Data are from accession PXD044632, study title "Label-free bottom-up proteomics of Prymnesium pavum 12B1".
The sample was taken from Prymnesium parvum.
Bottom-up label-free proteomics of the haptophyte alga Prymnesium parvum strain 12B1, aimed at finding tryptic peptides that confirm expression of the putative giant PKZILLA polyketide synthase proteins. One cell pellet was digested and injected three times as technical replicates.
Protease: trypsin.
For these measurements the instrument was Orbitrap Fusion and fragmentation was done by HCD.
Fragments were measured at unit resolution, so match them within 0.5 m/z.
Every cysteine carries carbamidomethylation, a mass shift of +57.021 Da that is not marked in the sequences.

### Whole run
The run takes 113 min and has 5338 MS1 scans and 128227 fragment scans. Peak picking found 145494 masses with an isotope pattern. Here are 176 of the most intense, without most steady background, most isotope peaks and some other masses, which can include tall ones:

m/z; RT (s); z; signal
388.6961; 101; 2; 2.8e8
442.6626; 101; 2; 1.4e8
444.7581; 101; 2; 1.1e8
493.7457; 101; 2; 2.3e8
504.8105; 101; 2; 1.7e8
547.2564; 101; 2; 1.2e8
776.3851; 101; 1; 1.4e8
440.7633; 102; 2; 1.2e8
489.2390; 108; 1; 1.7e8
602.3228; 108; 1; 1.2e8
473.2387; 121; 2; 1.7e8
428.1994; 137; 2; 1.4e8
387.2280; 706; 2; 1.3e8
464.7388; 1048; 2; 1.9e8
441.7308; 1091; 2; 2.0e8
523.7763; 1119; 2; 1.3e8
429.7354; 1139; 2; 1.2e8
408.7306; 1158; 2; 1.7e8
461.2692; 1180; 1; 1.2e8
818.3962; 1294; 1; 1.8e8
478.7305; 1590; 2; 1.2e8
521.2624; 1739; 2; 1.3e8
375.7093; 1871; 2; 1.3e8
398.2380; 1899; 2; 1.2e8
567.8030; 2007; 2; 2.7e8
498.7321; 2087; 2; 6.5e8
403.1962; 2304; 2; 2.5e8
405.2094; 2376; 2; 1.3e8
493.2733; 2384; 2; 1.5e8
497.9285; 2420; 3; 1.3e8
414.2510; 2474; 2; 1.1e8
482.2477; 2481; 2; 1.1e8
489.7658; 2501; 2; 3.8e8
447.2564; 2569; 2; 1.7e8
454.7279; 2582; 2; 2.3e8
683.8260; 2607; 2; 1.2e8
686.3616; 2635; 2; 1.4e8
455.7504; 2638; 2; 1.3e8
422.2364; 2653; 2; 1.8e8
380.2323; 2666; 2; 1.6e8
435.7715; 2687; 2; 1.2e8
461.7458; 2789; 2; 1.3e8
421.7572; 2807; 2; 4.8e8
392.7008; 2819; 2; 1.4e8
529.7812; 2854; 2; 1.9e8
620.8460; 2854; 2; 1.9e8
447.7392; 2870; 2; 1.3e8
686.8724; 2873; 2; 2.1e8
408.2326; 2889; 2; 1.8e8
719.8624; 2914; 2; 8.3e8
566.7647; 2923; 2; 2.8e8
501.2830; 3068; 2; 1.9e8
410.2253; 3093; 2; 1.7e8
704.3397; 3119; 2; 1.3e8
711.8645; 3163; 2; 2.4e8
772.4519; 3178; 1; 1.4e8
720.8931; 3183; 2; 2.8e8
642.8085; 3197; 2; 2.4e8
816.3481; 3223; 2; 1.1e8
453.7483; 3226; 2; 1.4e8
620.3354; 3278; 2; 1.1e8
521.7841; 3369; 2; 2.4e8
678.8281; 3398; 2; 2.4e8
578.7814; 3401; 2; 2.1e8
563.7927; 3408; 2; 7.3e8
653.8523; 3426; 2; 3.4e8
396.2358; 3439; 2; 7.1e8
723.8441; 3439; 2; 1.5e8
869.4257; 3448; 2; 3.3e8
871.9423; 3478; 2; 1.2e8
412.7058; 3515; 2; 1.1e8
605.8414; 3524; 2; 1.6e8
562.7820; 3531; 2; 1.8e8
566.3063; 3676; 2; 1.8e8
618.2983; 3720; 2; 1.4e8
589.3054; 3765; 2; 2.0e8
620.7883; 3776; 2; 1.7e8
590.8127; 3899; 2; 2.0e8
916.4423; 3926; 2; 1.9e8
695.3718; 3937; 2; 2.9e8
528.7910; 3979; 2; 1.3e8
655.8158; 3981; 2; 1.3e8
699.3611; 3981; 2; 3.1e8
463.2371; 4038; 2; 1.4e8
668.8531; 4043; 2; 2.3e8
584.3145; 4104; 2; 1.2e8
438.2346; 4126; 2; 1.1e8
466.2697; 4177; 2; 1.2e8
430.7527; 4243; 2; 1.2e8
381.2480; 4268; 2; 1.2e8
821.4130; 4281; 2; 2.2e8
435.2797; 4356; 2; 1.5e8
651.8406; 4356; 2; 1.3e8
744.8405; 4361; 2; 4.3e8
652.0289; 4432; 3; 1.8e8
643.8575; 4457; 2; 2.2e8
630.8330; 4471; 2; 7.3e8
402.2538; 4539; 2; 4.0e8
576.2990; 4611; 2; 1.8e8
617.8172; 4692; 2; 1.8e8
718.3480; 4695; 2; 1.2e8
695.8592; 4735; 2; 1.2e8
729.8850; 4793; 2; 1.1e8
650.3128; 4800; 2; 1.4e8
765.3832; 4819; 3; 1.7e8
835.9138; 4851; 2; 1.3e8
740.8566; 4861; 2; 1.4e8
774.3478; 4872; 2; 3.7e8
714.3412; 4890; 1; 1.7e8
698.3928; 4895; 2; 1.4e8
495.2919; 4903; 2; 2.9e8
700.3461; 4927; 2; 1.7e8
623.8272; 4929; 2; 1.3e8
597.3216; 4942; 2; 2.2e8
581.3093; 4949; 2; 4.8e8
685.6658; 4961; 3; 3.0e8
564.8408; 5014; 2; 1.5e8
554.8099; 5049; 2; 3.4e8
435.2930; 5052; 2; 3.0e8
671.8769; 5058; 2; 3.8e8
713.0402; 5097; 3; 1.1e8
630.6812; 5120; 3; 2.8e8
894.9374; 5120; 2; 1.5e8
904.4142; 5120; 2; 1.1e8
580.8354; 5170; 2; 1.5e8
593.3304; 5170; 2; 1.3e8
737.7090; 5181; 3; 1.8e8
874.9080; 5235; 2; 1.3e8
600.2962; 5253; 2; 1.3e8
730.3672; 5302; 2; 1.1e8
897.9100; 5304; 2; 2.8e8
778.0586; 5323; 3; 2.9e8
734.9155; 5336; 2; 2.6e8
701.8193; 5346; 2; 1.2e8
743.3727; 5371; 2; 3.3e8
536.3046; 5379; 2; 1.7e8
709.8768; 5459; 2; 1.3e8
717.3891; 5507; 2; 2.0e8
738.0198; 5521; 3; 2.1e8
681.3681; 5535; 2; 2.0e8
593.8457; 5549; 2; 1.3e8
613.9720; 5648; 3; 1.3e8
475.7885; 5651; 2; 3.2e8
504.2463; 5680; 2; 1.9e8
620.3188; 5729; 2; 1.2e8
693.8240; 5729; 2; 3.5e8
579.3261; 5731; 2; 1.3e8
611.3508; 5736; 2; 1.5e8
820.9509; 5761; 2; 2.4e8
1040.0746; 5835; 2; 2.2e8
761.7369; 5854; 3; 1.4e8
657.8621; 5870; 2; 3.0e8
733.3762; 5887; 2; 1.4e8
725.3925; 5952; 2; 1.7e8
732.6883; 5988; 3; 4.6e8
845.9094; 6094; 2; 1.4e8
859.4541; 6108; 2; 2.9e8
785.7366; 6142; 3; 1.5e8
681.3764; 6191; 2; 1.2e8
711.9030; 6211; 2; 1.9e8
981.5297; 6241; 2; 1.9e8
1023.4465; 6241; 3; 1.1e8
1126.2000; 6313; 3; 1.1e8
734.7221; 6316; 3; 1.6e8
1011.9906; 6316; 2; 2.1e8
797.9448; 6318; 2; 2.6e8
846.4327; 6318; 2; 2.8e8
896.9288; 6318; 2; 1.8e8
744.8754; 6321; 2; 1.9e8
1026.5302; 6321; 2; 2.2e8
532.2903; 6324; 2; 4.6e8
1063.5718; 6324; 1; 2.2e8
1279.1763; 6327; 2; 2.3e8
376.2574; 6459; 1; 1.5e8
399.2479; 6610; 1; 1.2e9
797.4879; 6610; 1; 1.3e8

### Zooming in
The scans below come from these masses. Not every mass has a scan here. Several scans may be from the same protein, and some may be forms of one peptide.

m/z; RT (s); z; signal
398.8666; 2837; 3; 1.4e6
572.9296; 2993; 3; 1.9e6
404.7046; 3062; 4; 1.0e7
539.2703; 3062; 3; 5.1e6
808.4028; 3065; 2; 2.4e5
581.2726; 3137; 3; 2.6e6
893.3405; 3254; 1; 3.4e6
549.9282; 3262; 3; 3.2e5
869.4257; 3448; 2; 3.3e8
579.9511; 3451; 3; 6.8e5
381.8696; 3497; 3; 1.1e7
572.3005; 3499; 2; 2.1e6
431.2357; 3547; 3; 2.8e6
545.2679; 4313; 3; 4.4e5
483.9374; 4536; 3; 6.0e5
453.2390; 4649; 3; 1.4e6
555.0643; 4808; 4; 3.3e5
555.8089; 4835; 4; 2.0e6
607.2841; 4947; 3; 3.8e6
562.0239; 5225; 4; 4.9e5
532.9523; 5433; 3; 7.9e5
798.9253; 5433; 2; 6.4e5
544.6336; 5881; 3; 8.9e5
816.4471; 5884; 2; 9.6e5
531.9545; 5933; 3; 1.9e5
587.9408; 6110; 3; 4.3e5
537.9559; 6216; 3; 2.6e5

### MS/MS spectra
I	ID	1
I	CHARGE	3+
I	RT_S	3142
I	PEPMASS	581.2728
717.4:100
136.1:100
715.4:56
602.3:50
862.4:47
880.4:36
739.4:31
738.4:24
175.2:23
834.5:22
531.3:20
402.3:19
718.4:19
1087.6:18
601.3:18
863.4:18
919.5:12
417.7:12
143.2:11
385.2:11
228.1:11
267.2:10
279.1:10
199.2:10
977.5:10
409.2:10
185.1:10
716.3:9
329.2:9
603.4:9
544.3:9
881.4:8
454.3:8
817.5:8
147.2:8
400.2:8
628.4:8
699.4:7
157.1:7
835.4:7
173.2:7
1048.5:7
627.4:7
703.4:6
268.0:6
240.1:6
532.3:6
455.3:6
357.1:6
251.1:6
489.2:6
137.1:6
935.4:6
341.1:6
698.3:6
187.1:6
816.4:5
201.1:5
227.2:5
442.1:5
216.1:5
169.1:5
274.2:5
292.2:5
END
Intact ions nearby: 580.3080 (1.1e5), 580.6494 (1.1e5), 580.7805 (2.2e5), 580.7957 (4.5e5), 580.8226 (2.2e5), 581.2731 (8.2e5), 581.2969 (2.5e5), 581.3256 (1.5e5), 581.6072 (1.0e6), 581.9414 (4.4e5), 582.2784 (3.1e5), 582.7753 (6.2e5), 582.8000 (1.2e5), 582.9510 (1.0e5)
Fragment matches: immonium Y = 136.1; y1-H2O = 157.1; a2 = 173.2; y1 = 175.2; b2 = 201.1; y2 = 274.2; a3 = 329.2; b3 = 357.1; y3-NH3 = 385.2; y3 = 402.3; y4 = 531.3; y4 iso1 = 532.3; b5 = 601.3; y5 = 602.3; y5 iso1 = 603.4; b6-NH3 = 698.3; y6-H2O = 699.4; b6 = 715.4; b6 iso1 = 716.3; y6 = 717.4; y6 iso1 = 718.4; b7 = 862.4; b7 iso1 = 863.4; y7 = 880.4; y7 iso1 = 881.4
Interpretation: VTREDNFYDAEQVR (firm)
Protein: Clathrin heavy chain (AB1Y20_005212, A0AB34J4Q6)

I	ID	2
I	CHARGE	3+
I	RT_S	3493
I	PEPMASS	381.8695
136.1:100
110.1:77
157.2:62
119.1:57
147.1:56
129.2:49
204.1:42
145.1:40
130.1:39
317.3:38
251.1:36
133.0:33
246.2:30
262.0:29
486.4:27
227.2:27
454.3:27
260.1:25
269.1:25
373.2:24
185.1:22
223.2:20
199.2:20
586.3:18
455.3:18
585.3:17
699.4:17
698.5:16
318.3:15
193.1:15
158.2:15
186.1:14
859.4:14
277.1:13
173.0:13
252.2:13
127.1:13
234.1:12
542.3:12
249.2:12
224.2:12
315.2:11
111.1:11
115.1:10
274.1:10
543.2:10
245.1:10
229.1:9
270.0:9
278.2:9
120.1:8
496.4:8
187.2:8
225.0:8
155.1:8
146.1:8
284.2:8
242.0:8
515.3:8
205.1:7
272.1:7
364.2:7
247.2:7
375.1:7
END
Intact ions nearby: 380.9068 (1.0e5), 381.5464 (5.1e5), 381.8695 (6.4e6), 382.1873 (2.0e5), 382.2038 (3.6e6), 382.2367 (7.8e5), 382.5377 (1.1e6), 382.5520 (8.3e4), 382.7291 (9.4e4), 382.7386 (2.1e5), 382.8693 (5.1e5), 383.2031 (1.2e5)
Fragment matches: immonium H = 110.1; y1-H2O = 129.2; y1 = 147.1; a2 = 157.2; b2 = 185.1; y2 = 204.1; y5-H2O^2 = 284.2; y3 = 317.3; y4 = 454.3; y5 = 585.3; y6 = 698.5
Interpretation: LATCLMHLGK (firm)
Protein: Clathrin heavy chain (AB1Y20_005212, A0AB34J4Q6)

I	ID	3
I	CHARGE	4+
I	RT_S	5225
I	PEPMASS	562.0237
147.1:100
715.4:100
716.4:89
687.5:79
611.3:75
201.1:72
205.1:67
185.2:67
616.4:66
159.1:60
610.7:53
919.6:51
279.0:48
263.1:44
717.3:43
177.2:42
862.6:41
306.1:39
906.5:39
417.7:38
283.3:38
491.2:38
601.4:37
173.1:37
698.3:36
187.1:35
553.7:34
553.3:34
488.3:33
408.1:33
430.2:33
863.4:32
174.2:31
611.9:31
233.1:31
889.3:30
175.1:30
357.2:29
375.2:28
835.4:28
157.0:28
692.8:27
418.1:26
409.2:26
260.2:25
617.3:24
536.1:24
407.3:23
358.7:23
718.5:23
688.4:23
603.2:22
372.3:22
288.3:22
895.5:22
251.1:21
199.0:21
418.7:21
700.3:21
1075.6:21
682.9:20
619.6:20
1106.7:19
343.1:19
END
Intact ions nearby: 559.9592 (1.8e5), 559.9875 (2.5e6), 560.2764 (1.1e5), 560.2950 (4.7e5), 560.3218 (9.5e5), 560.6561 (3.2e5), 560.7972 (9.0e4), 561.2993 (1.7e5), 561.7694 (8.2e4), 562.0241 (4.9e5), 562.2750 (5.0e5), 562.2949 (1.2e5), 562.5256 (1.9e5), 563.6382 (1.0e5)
Compared with scan 1, the neutral mass is about 503.27 Da heavier. The peaks in common include scan 1's b2, b3, b5 and b6.
Fragment matches: y1 = 147.1; a2 = 173.1; b2 = 201.1; y2 = 260.2; b3 = 357.2; y3 = 407.3; y9^2 = 553.7; b5 = 601.4; y10^2 = 611.3; y11^2 = 692.8; b6-NH3 = 698.3; b6 = 715.4; b14^2 = 862.6
Interpretation: VTREDNFYDAEQVRDFLK (firm)
Protein: Clathrin heavy chain (AB1Y20_005212, A0AB34J4Q6)

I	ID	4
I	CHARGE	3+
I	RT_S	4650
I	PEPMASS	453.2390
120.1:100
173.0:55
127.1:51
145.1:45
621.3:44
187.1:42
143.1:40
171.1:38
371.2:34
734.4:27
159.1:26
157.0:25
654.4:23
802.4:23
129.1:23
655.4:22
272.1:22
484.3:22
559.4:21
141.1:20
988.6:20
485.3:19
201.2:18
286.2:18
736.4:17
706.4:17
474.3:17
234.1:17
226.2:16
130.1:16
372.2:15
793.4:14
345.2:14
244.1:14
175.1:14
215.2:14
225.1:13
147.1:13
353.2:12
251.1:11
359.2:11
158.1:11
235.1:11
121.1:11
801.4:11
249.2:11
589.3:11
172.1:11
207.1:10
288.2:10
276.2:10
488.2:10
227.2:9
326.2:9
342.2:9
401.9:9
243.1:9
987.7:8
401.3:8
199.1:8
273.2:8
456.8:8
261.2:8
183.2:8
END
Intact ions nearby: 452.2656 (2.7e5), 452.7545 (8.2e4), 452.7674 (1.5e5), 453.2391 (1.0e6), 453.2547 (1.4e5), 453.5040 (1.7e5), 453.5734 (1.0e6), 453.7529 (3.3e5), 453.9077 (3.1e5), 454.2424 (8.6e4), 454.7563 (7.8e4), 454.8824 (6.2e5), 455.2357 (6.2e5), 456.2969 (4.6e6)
Fragment matches: immonium F = 120.1; y1-H2O = 129.1; a2 = 145.1; y1 = 147.1; b2 = 173.0; y2 = 234.1; a3 = 244.1; b3 = 272.1; b4-H2O or y3-H2O = 353.2; y3 or b4 = 371.2; y7^2 = 401.3; y8-H2O^2 = 456.8; y4 = 484.3; y6 = 654.4; y7 = 801.4
Interpretation: GDVVGEFGLLHSK (firm)
Protein: cGMP-dependent protein kinase (AB1Y20_003056, A0AB34JCB7)

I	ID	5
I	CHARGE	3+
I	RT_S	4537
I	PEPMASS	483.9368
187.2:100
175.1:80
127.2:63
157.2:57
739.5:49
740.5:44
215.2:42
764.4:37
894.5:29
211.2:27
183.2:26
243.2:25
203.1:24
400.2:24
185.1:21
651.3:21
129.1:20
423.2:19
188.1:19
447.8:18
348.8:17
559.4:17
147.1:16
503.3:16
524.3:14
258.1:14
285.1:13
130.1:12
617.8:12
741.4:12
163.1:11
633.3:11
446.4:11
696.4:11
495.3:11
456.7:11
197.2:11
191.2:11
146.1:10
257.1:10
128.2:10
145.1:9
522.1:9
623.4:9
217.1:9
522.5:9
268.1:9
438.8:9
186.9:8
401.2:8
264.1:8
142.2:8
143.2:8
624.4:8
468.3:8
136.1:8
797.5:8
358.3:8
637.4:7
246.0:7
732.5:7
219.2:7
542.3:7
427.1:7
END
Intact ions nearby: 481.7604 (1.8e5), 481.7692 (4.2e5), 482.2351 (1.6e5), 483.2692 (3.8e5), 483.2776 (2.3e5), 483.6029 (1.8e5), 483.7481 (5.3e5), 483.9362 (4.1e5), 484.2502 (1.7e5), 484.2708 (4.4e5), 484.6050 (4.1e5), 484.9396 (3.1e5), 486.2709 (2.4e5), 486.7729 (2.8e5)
Fragment matches: a2 or y1-H2O = 157.2; y1 = 175.1; b2 = 185.1; y6^2 = 348.8; b4 = 427.1; y4 or b8^2 = 446.4; y8^2 = 447.8; b9^2 or y9-H2O^2 = 503.3; y5-NH3 = 542.3; y5 = 559.4; y11^2 = 633.3; y6 = 696.4; y7 = 797.5; y8 = 894.5
Interpretation: ALELEPTHLSALR (firm)
Protein: Hemimethylated DNA-binding domain-containing protein (AB1Y20_008864, A0AB34IVS4)

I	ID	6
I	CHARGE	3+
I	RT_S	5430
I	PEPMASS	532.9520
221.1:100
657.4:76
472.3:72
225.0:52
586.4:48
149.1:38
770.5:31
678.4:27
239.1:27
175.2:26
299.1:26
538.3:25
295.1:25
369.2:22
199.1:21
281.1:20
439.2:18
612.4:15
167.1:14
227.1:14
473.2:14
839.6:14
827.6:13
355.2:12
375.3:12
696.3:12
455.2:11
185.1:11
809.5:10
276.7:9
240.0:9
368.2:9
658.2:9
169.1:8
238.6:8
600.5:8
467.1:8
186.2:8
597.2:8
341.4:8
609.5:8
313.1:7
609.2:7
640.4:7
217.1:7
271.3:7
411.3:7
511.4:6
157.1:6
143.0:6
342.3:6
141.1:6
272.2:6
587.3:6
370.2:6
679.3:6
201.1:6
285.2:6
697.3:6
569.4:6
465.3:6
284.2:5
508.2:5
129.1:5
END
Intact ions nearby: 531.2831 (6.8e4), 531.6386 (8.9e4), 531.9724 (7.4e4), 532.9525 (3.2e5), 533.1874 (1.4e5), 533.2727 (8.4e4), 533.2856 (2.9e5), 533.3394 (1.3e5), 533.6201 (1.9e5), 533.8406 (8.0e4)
Fragment matches: a2 = 141.1; y1-H2O = 157.1; b2 = 169.1; y1 = 175.2; y2-NH3 = 271.3; b5 = 368.2; y3 = 375.3; a6 = 411.3; b6 = 439.2; y4 = 472.3; y4 iso1 = 473.2; b7 = 538.3; y5-NH3 = 569.4; y5 = 586.4; y5 iso1 = 587.3; b8 = 609.2; y6-NH3 = 640.4; y6 = 657.4; y6 iso1 = 658.2; b9-H2O = 678.4; b9 = 696.3; b9 iso1 = 697.3; y7 = 770.5; b10 = 827.6
Interpretation: APAAGAVASMLANPSLR (firm)
Protein: HECT-type E3 ubiquitin transferase (AB1Y20_007617, A0AB34IW00)

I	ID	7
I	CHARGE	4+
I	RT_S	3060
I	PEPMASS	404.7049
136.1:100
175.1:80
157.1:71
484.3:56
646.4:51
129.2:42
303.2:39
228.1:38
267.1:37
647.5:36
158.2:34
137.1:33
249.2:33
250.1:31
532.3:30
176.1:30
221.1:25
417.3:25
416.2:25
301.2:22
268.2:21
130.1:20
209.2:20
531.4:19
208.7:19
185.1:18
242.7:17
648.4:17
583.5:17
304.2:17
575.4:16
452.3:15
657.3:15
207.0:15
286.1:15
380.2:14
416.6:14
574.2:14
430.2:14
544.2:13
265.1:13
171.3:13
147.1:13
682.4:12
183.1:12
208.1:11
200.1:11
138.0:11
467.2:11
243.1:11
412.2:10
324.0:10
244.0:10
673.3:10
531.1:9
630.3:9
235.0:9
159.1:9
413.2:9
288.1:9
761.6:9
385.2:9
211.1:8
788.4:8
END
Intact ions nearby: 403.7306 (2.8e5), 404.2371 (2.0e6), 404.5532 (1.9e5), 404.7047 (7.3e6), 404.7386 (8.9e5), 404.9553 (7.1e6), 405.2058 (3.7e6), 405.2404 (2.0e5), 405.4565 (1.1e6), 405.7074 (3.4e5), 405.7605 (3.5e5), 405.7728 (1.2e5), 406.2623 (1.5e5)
Fragment matches: immonium Y = 136.1; a2 or y1-H2O = 157.1; y1 = 175.1; b2 = 185.1; y3^2 = 208.7; y2 = 303.2; y6^2 = 380.2; y3 = 416.2; y4 = 531.4; y9^2 = 583.5; y5 = 646.4; b11^2 = 657.3
Interpretation: ALEHYENIDDLKR (firm)
Protein: Clathrin heavy chain (AB1Y20_005212, A0AB34J4Q6)

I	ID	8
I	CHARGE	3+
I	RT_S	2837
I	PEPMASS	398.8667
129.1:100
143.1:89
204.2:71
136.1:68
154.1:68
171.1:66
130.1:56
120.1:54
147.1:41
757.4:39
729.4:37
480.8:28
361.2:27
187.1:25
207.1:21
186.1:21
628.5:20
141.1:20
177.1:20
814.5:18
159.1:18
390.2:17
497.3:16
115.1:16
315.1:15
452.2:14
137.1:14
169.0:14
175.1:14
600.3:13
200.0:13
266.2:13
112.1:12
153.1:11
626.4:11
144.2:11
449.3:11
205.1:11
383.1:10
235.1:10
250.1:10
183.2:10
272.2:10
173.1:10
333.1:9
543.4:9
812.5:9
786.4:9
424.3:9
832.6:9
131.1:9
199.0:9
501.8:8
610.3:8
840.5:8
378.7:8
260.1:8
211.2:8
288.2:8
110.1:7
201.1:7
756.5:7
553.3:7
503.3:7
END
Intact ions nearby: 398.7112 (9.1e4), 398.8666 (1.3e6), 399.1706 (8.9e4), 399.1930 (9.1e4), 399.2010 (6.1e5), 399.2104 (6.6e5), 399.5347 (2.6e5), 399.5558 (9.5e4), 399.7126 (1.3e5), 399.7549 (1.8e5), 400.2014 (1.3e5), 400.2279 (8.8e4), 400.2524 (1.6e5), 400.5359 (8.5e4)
Fragment matches: immonium F = 120.1; y1-H2O = 129.1; y1 = 147.1; y2-H2O = 186.1; y2-NH3 = 187.1; y2 = 204.2; a2 = 207.1; b2 = 235.1; y3-H2O or y9-H2O^3 = 315.1; y3 = 333.1; y7^2 = 378.7; y4 = 390.2; y8^2 = 452.2; y9^2 = 480.8; y5 = 503.3; y6 = 600.3; y7 = 756.5
Interpretation: SM[Oxidation]GFRPLGEGK (firm)
Protein: Uncharacterized protein (AB1Y20_017136, A0AB34IBT8)

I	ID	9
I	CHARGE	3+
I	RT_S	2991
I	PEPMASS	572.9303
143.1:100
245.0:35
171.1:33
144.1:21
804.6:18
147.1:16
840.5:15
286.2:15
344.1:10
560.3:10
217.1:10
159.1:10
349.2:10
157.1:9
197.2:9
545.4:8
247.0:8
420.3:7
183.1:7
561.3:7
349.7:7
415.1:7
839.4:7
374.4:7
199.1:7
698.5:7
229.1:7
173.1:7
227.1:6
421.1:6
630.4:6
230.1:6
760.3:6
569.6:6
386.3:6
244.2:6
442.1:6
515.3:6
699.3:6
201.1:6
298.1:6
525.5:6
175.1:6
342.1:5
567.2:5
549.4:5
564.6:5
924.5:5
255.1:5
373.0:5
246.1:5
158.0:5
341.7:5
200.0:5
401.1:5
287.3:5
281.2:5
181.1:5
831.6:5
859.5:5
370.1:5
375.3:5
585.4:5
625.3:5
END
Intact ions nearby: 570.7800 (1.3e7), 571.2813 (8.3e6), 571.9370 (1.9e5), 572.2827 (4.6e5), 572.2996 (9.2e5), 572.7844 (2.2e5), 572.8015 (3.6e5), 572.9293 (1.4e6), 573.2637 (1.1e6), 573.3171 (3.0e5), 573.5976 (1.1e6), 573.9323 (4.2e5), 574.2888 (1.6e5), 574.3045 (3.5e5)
Fragment matches: no assignments
Interpretation: no confident match

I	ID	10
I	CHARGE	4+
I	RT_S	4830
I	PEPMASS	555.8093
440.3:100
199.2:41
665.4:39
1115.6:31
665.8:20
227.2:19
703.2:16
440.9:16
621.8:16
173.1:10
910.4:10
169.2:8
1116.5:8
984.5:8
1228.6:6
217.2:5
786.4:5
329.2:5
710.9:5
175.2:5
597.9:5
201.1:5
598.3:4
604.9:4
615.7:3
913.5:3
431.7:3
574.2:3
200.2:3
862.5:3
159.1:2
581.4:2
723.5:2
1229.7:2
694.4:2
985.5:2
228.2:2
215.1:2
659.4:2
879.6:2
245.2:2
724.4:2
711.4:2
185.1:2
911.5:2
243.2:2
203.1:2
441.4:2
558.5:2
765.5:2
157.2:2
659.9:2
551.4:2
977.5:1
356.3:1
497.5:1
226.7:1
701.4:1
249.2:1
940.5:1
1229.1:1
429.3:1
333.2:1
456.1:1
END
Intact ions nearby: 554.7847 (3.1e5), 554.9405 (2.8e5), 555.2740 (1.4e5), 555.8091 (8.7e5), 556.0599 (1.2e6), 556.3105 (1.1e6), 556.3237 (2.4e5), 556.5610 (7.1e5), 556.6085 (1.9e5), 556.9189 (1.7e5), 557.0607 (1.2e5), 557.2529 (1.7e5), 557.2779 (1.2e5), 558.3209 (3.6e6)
Fragment matches: y1 = 175.2; a2 = 199.2; b2 = 227.2; y3 = 329.2; b4 = 429.3; y8^2 = 440.3; y5-NH3 = 581.4; y5 = 598.3; y17^3 = 621.8; y18^3 = 665.4; y6-NH3 = 694.4; y19^3 = 703.2; y8-NH3 = 862.5
Interpretation: ILMATNRPDTLDPALLRPGR (firm)
Protein: AAA+ ATPase domain-containing protein (AB1Y20_010196, A0AB34K2Y4)

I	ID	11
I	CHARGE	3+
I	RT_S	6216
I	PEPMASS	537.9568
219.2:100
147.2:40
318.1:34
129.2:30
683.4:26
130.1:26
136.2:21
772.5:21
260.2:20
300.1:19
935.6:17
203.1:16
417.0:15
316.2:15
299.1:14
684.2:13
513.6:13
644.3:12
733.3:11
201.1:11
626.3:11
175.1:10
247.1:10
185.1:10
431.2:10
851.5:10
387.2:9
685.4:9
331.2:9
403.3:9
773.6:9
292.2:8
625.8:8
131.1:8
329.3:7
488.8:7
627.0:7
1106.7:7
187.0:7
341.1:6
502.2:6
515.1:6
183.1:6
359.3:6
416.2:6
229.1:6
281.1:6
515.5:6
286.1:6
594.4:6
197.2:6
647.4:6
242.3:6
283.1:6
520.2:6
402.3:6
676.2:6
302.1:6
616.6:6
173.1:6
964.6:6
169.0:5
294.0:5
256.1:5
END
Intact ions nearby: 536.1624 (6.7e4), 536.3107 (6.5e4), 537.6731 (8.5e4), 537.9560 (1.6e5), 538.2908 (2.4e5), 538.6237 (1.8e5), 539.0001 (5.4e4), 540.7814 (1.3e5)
Fragment matches: y1-H2O = 129.2; immonium Y = 136.2; y1 = 147.2; a2 = 219.2; b2-H2O = 229.1; y2-H2O = 242.3; b2 = 247.1; y2 = 260.2; y3 = 331.2; y7^2 = 387.2; y4 = 402.3; b4-H2O = 431.2; y5 = 515.5; y11^2 = 625.8; y6 = 644.3; y12^2 = 683.4; b13^2 or y13^2 = 733.3; y7 = 772.5; y7 iso1 = 773.6; y8 = 935.6
Interpretation: FVDSDLYKELAALK (firm)
Protein: G protein-coupled receptor kinase (AB1Y20_007147, A0AB34IWA1)

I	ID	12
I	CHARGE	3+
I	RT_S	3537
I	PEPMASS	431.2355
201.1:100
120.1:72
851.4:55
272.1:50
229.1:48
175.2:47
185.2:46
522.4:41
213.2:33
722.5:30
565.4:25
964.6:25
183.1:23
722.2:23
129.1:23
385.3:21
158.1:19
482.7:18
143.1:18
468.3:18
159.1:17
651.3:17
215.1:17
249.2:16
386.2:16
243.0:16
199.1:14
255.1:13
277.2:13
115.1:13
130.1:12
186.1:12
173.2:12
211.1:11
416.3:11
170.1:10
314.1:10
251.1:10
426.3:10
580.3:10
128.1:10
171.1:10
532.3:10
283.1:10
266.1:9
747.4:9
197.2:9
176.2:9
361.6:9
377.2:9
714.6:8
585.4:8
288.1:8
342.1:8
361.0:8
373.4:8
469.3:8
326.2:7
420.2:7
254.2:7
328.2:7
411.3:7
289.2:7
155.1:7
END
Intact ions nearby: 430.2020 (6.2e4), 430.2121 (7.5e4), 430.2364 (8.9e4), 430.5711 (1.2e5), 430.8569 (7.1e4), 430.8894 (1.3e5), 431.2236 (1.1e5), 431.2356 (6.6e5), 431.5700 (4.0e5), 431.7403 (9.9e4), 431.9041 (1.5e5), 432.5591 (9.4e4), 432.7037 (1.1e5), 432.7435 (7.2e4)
Fragment matches: y1-NH3 = 158.1; y1 = 175.2; a2 = 201.1; b2-H2O = 211.1; b2 = 229.1; y2-H2O = 254.2; y2-NH3 = 255.1; y2 = 272.1; y5^2 = 326.2; b3 = 328.2; y6^2 = 361.6; y3 = 385.3; y7^2 = 426.3; y8^2 = 482.7; y4 = 522.4; y9^2 = 532.3; y5 = 651.3; y6 = 722.5; y7 = 851.4; y8 = 964.6
Interpretation: VEVLEAEHLPR (firm)
Protein: C2 domain-containing protein (AB1Y20_010503, A0AB34IRB0)

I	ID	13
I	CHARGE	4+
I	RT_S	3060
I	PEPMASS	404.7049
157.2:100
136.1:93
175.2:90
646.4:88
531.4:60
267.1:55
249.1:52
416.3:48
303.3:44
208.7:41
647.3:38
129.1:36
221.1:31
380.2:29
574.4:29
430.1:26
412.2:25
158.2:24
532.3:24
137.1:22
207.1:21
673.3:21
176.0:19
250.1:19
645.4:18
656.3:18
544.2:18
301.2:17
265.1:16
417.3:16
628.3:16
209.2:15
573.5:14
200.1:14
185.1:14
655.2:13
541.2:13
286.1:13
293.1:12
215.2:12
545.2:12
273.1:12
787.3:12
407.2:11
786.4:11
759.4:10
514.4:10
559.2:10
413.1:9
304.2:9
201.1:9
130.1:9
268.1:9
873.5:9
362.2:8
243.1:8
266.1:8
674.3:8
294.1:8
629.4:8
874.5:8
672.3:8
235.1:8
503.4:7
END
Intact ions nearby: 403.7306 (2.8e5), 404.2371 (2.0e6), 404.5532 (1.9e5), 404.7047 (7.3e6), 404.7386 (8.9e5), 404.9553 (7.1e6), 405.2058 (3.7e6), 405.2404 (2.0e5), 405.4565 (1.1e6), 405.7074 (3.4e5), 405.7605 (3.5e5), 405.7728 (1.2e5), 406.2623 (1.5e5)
The same precursor as scan 7 and at about the same time. Recurring here: that scan's b2, y1, y2, y3, y3^2, y4, y5 and y6^2.
Fragment matches: immonium Y = 136.1; a2 or y1-H2O = 157.2; y1 = 175.2; b2 = 185.1; y3^2 = 208.7; y2 = 303.3; y6^2 = 380.2; y3 = 416.3; y3 iso1 = 417.3; y4 = 531.4; y4 iso1 = 532.3; y5-H2O = 628.3; y5 = 646.4; y5 iso1 = 647.3; y6 = 759.4; y7 = 873.5
Interpretation: ALEHYENIDDLKR (firm)
Protein: Clathrin heavy chain (AB1Y20_005212, A0AB34J4Q6)

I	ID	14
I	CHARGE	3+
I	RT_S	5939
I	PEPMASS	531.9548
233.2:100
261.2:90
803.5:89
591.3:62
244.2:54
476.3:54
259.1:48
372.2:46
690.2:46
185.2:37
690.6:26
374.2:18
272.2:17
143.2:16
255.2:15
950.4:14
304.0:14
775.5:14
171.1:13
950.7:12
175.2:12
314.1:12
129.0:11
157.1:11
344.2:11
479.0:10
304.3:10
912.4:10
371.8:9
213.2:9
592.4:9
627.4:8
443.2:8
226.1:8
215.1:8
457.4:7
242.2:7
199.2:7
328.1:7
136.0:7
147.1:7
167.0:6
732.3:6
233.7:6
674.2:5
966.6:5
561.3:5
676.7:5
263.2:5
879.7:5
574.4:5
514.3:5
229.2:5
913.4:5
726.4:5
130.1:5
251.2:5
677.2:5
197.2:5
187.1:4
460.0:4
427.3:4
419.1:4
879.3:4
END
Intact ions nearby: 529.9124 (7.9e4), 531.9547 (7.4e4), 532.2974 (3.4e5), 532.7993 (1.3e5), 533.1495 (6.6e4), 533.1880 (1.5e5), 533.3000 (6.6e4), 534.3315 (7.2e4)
Fragment matches: b2 = 143.2; y1-H2O = 157.1; b4^2 = 171.1; y1 = 175.2; b3 = 242.2; y2 = 304.0; y3 = 419.1; y5 = 561.3; y11^2 = 627.4; y6 = 674.2; y13^2 = 726.4; y7 = 775.5; y8 = 912.4; y8 iso1 = 913.4
Interpretation: AAVVDLLHTIAADER (good)
Protein: BLUF domain-containing protein (AB1Y20_011918, A0AB34INA6)

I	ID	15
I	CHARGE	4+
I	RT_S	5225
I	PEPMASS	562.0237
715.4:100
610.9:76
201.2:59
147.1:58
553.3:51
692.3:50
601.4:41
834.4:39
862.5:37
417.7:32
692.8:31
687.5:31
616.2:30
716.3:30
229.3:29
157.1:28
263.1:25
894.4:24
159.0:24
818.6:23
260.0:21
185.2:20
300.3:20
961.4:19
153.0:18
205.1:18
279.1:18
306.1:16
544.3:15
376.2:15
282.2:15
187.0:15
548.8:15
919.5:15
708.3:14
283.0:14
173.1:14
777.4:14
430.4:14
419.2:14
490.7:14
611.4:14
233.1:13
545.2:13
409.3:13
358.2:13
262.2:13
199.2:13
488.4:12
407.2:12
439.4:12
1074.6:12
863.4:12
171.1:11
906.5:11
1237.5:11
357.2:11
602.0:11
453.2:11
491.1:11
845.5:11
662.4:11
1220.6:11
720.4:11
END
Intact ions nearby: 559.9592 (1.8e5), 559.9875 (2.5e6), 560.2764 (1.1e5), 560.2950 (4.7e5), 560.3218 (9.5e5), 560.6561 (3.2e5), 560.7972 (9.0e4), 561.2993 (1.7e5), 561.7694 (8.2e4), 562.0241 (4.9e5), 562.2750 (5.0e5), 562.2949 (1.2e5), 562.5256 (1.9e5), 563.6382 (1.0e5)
Same precursor as scan 3 and at about the same time. Recurring here: scan 3's b3, b5, b6, y1, y3, y9^2, y10^2 and y11^2.
Fragment matches: y1 = 147.1; a2 = 173.1; b2 = 201.2; b3 = 357.2; b6^2 = 358.2; y3 = 407.2; y7^2 = 453.2; y9-H2O^2 = 544.3; y9^2 = 553.3; b5 = 601.4; y10-H2O^2 = 602.0; y10^2 = 610.9; y11^2 = 692.3; b6 = 715.4; b6 iso1 = 716.3; y6 = 777.4; b7 or b14^2 = 862.5; y10 = 1220.6
Interpretation: VTREDNFYDAEQVRDFLK (firm)
Protein: Clathrin heavy chain (AB1Y20_005212, A0AB34J4Q6)

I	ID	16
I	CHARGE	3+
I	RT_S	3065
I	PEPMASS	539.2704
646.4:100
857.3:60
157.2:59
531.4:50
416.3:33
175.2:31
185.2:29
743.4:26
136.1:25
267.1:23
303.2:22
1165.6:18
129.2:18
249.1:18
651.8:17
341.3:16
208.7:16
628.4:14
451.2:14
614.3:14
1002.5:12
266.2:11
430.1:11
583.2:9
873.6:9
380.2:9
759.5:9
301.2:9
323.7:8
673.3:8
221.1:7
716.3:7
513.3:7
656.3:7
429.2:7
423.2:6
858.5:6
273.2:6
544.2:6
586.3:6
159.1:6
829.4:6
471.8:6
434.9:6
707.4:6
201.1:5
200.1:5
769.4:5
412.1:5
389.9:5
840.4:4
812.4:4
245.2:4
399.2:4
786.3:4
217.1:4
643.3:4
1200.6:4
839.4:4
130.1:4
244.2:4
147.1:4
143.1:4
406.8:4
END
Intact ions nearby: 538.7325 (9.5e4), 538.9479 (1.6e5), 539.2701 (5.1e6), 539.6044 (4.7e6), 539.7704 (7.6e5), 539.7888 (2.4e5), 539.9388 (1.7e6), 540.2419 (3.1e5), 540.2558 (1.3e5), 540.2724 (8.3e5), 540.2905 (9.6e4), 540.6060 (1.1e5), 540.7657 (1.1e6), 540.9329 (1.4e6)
The same neutral mass as scan 7, in a different charge state and at about the same time. Shared peaks include scan 7's y1, y2, y3, y3^2, y4, y5, y6^2 and y9^2.
Fragment matches: immonium Y = 136.1; a2 or y1-H2O = 157.2; y1 = 175.2; b2 = 185.2; y3^2 = 208.7; y4^2 = 266.2; y2 = 303.2; y5^2 = 323.7; y6^2 = 380.2; y3 = 416.3; b4 = 451.2; y4-H2O = 513.3; y4 = 531.4; y9^2 = 583.2; a5 = 586.3; b5 = 614.3; y5-H2O = 628.4; y5 = 646.4; y10^2 = 651.8; y11-H2O^2 = 707.4; y11^2 = 716.3; b6 = 743.4; y6 = 759.5; b7-NH3 = 840.4; b7 = 857.3; b7 iso1 = 858.5; y7 = 873.6; y8 = 1002.5; y9 = 1165.6; b10 = 1200.6
Interpretation: ALEHYENIDDLKR (firm)
Protein: Clathrin heavy chain (AB1Y20_005212, A0AB34J4Q6)

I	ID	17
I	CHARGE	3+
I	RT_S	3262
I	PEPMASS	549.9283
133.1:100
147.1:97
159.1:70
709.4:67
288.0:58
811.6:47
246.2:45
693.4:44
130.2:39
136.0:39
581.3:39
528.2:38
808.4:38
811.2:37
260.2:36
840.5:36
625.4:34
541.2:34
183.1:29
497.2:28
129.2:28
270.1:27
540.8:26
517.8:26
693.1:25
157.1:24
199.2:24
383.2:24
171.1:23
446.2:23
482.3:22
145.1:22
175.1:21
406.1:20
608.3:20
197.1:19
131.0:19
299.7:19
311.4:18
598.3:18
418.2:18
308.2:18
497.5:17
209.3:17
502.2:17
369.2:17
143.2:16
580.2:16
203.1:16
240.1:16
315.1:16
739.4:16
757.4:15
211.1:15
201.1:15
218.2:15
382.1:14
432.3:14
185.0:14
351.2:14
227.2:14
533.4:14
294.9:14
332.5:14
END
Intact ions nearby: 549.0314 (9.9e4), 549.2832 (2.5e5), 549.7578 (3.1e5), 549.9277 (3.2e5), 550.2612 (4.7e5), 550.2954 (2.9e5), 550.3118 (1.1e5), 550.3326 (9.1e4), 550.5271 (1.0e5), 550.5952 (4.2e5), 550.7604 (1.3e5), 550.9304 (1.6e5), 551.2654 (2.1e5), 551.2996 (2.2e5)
Fragment matches: y1 = 147.1; b2 = 159.1; y2 = 246.2; y4 = 432.3; y5 = 533.4; b6 = 581.3; y6 = 693.4; b7 = 709.4; b8 = 808.4; y7 = 840.5
Interpretation: SAGHEVQVFCTDAVK (firm)
Protein: Uncharacterized protein (AB1Y20_023552, A0AB34JFS5)

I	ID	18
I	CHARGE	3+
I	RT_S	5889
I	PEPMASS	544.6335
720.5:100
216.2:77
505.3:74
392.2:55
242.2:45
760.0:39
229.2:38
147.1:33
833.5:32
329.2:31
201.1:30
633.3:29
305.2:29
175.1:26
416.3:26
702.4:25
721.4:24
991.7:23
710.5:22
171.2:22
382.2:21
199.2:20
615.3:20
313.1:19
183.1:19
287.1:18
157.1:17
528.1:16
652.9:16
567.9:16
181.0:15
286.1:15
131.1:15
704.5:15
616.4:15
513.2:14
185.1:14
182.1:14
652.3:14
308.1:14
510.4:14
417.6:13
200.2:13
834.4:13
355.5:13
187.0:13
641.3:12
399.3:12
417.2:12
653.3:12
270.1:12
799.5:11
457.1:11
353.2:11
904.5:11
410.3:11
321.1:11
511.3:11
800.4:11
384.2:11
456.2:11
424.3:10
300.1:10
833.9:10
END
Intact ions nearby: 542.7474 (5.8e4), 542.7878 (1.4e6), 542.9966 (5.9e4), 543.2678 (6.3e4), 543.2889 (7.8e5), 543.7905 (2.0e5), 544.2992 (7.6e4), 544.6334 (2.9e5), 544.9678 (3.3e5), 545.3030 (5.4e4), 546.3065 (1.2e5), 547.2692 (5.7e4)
Fragment matches: y1 = 147.1; y2-NH3 = 201.1; b2 = 216.2; b4^2 = 229.2; y3-H2O = 287.1; y3 = 305.2; b3 = 329.2; y4 = 392.2; y5 = 505.3; y6 = 633.3; b6 = 641.3; y7 = 720.5; y7 iso1 = 721.4; y8 = 833.5; y9 = 904.5; y10 = 991.7
Interpretation: SQLQALSALSQLSSAK (firm)
Protein: HECT-type E3 ubiquitin transferase (AB1Y20_007617, A0AB34IW00)

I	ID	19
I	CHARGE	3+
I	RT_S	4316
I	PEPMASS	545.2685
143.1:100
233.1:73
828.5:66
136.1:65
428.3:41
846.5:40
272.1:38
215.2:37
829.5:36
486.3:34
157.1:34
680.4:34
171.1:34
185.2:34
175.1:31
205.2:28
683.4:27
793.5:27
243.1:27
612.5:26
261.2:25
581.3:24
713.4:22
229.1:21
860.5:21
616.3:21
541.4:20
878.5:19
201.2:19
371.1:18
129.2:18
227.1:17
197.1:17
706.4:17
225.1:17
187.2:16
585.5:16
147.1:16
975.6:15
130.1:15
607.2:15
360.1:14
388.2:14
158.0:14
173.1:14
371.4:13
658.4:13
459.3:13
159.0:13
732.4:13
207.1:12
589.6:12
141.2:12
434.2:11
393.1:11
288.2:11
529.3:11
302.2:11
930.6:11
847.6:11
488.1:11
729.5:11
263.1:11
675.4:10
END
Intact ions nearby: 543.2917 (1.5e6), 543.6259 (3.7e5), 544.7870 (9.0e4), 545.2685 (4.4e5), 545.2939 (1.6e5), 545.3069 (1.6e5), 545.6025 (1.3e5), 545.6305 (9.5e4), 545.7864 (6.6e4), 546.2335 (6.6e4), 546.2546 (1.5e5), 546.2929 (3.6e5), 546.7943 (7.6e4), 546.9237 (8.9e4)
Fragment matches: a2 = 143.1; y1-H2O = 157.1; b2 = 171.1; y1 = 175.1; b3 = 272.1; y4 = 434.2; y5 = 581.3; y11^2 = 616.3; y6 = 680.4; y13^2 = 732.4; y7 = 793.5; y8 = 930.6
Interpretation: AVTMEGDHLVFGTTR (firm)
Protein: Cell division control protein 73 C-terminal domain-containing protein (AB1Y20_002144, A0AB34JAU5)

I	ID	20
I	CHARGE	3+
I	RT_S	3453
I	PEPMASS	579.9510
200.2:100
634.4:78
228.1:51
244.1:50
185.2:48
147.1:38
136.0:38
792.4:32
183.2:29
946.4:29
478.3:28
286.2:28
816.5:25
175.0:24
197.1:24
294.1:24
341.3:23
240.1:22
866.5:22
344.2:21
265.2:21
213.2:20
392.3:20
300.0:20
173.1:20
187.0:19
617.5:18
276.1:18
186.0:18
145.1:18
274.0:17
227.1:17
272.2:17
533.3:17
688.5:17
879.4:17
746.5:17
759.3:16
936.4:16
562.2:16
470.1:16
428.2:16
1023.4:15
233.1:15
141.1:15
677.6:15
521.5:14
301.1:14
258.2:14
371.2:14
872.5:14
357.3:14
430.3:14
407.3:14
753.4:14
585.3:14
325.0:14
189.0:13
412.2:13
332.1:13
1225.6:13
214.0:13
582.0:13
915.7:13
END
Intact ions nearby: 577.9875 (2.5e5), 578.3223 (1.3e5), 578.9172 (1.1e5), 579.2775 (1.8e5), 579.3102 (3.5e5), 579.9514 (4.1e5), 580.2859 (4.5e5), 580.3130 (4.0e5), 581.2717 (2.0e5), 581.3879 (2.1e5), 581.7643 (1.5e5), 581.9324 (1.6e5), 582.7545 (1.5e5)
Fragment matches: y1 = 147.1; a2 = 200.2; b2 = 228.1; b3 = 341.3; y4 = 392.3; b4 = 412.2; b9^2 = 430.3; y5 = 521.5; y6 = 634.4; y7-NH3 = 688.5; y8 = 792.4; y9 = 879.4; y10 = 936.4; b10 = 946.4; y11 = 1023.4; y13 = 1225.6
Interpretation: NLIATSDSGSSAIESGTK (firm)
Protein: Uncharacterized protein (AB1Y20_017967, A0AB34JM48)

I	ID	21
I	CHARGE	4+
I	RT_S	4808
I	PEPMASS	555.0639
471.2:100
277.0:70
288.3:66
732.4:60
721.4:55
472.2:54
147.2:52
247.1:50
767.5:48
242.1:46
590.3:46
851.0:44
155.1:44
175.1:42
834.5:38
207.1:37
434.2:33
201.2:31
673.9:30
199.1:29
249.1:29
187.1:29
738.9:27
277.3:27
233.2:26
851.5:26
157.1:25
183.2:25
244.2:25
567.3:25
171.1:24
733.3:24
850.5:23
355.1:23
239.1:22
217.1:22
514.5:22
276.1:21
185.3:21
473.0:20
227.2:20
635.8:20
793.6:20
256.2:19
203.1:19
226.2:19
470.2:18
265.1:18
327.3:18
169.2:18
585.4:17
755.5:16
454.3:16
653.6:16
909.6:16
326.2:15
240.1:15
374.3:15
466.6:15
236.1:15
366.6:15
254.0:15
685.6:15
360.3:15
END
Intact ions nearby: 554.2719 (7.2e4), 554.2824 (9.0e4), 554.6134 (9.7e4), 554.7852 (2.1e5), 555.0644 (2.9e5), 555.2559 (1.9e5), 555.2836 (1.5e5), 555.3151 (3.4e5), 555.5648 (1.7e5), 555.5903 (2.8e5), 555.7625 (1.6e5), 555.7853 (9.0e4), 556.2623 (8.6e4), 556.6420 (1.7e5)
Fragment matches: no assignments
Interpretation: not identified

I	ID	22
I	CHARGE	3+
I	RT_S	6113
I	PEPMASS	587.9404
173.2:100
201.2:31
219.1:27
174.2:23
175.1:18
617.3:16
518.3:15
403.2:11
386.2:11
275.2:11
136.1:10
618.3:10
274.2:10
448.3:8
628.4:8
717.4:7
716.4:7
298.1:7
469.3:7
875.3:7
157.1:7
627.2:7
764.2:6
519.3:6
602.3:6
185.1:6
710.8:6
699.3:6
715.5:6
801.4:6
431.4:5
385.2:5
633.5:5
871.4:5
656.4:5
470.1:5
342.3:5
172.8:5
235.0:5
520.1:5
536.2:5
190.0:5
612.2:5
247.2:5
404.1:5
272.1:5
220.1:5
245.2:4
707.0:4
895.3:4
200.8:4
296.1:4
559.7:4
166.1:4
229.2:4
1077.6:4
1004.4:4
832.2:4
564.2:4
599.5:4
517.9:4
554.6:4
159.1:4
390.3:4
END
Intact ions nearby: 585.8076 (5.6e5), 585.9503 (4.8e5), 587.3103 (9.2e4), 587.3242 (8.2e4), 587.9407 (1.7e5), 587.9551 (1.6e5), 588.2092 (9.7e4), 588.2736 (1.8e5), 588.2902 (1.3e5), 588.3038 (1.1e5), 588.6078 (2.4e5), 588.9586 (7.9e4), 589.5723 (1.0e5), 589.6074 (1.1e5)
Fragment matches: no assignments
Interpretation: unknown

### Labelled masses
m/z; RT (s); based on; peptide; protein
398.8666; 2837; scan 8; SM[Oxidation]GFRPLGEGK; Uncharacterized protein (A0AB34IBT8)
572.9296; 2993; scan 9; no label; -
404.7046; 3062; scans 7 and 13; ALEHYENIDDLKR; Clathrin heavy chain (A0AB34J4Q6)
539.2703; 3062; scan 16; ALEHYENIDDLKR; Clathrin heavy chain (A0AB34J4Q6)
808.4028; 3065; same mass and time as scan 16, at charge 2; ALEHYENIDDLKR; Clathrin heavy chain (A0AB34J4Q6)
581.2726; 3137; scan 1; VTREDNFYDAEQVR; Clathrin heavy chain (A0AB34J4Q6)
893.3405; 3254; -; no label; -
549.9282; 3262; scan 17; SAGHEVQVFCTDAVK; Uncharacterized protein (A0AB34JFS5)
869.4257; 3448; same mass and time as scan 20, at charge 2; NLIATSDSGSSAIESGTK; Uncharacterized protein (A0AB34JM48)
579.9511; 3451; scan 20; NLIATSDSGSSAIESGTK; Uncharacterized protein (A0AB34JM48)
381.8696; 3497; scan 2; LATCLMHLGK; Clathrin heavy chain (A0AB34J4Q6)
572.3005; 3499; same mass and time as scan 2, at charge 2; LATCLMHLGK; Clathrin heavy chain (A0AB34J4Q6)
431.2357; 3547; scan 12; VEVLEAEHLPR; C2 domain-containing protein (A0AB34IRB0)
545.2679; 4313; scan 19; AVTMEGDHLVFGTTR; Cell division control protein 73 C-terminal domain-containing protein (A0AB34JAU5)
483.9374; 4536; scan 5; ALELEPTHLSALR; Hemimethylated DNA-binding domain-containing protein (A0AB34IVS4)
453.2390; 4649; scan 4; GDVVGEFGLLHSK; cGMP-dependent protein kinase (A0AB34JCB7)
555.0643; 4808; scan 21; no label; -
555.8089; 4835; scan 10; ILMATNRPDTLDPALLRPGR; AAA+ ATPase domain-containing protein (A0AB34K2Y4)
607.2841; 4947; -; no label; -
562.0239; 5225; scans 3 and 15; VTREDNFYDAEQVRDFLK; Clathrin heavy chain (A0AB34J4Q6)
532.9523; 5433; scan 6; APAAGAVASMLANPSLR; HECT-type E3 ubiquitin transferase (A0AB34IW00)
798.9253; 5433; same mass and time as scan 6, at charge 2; APAAGAVASMLANPSLR; HECT-type E3 ubiquitin transferase (A0AB34IW00)
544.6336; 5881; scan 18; SQLQALSALSQLSSAK; HECT-type E3 ubiquitin transferase (A0AB34IW00)
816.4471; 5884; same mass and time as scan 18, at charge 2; SQLQALSALSQLSSAK; HECT-type E3 ubiquitin transferase (A0AB34IW00)
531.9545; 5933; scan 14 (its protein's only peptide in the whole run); AAVVDLLHTIAADER; BLUF domain-containing protein (A0AB34INA6) (rests on one peptide)
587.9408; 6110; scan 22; no label; -
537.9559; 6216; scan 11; FVDSDLYKELAALK; G protein-coupled receptor kinase (A0AB34IWA1)

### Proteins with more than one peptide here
- Scans 1, 2, 3, 7, 13, 15 and 16: 4 peptides of Clathrin heavy chain (AB1Y20_005212, A0AB34J4Q6). These scans cover residues 27-39, 148-165 and 628-637 of its 1069 residues.
- Scans 6 and 18: 2 peptides of HECT-type E3 ubiquitin transferase (AB1Y20_007617, A0AB34IW00). These scans cover residues 593-608 and 678-694 of its 1713 residues.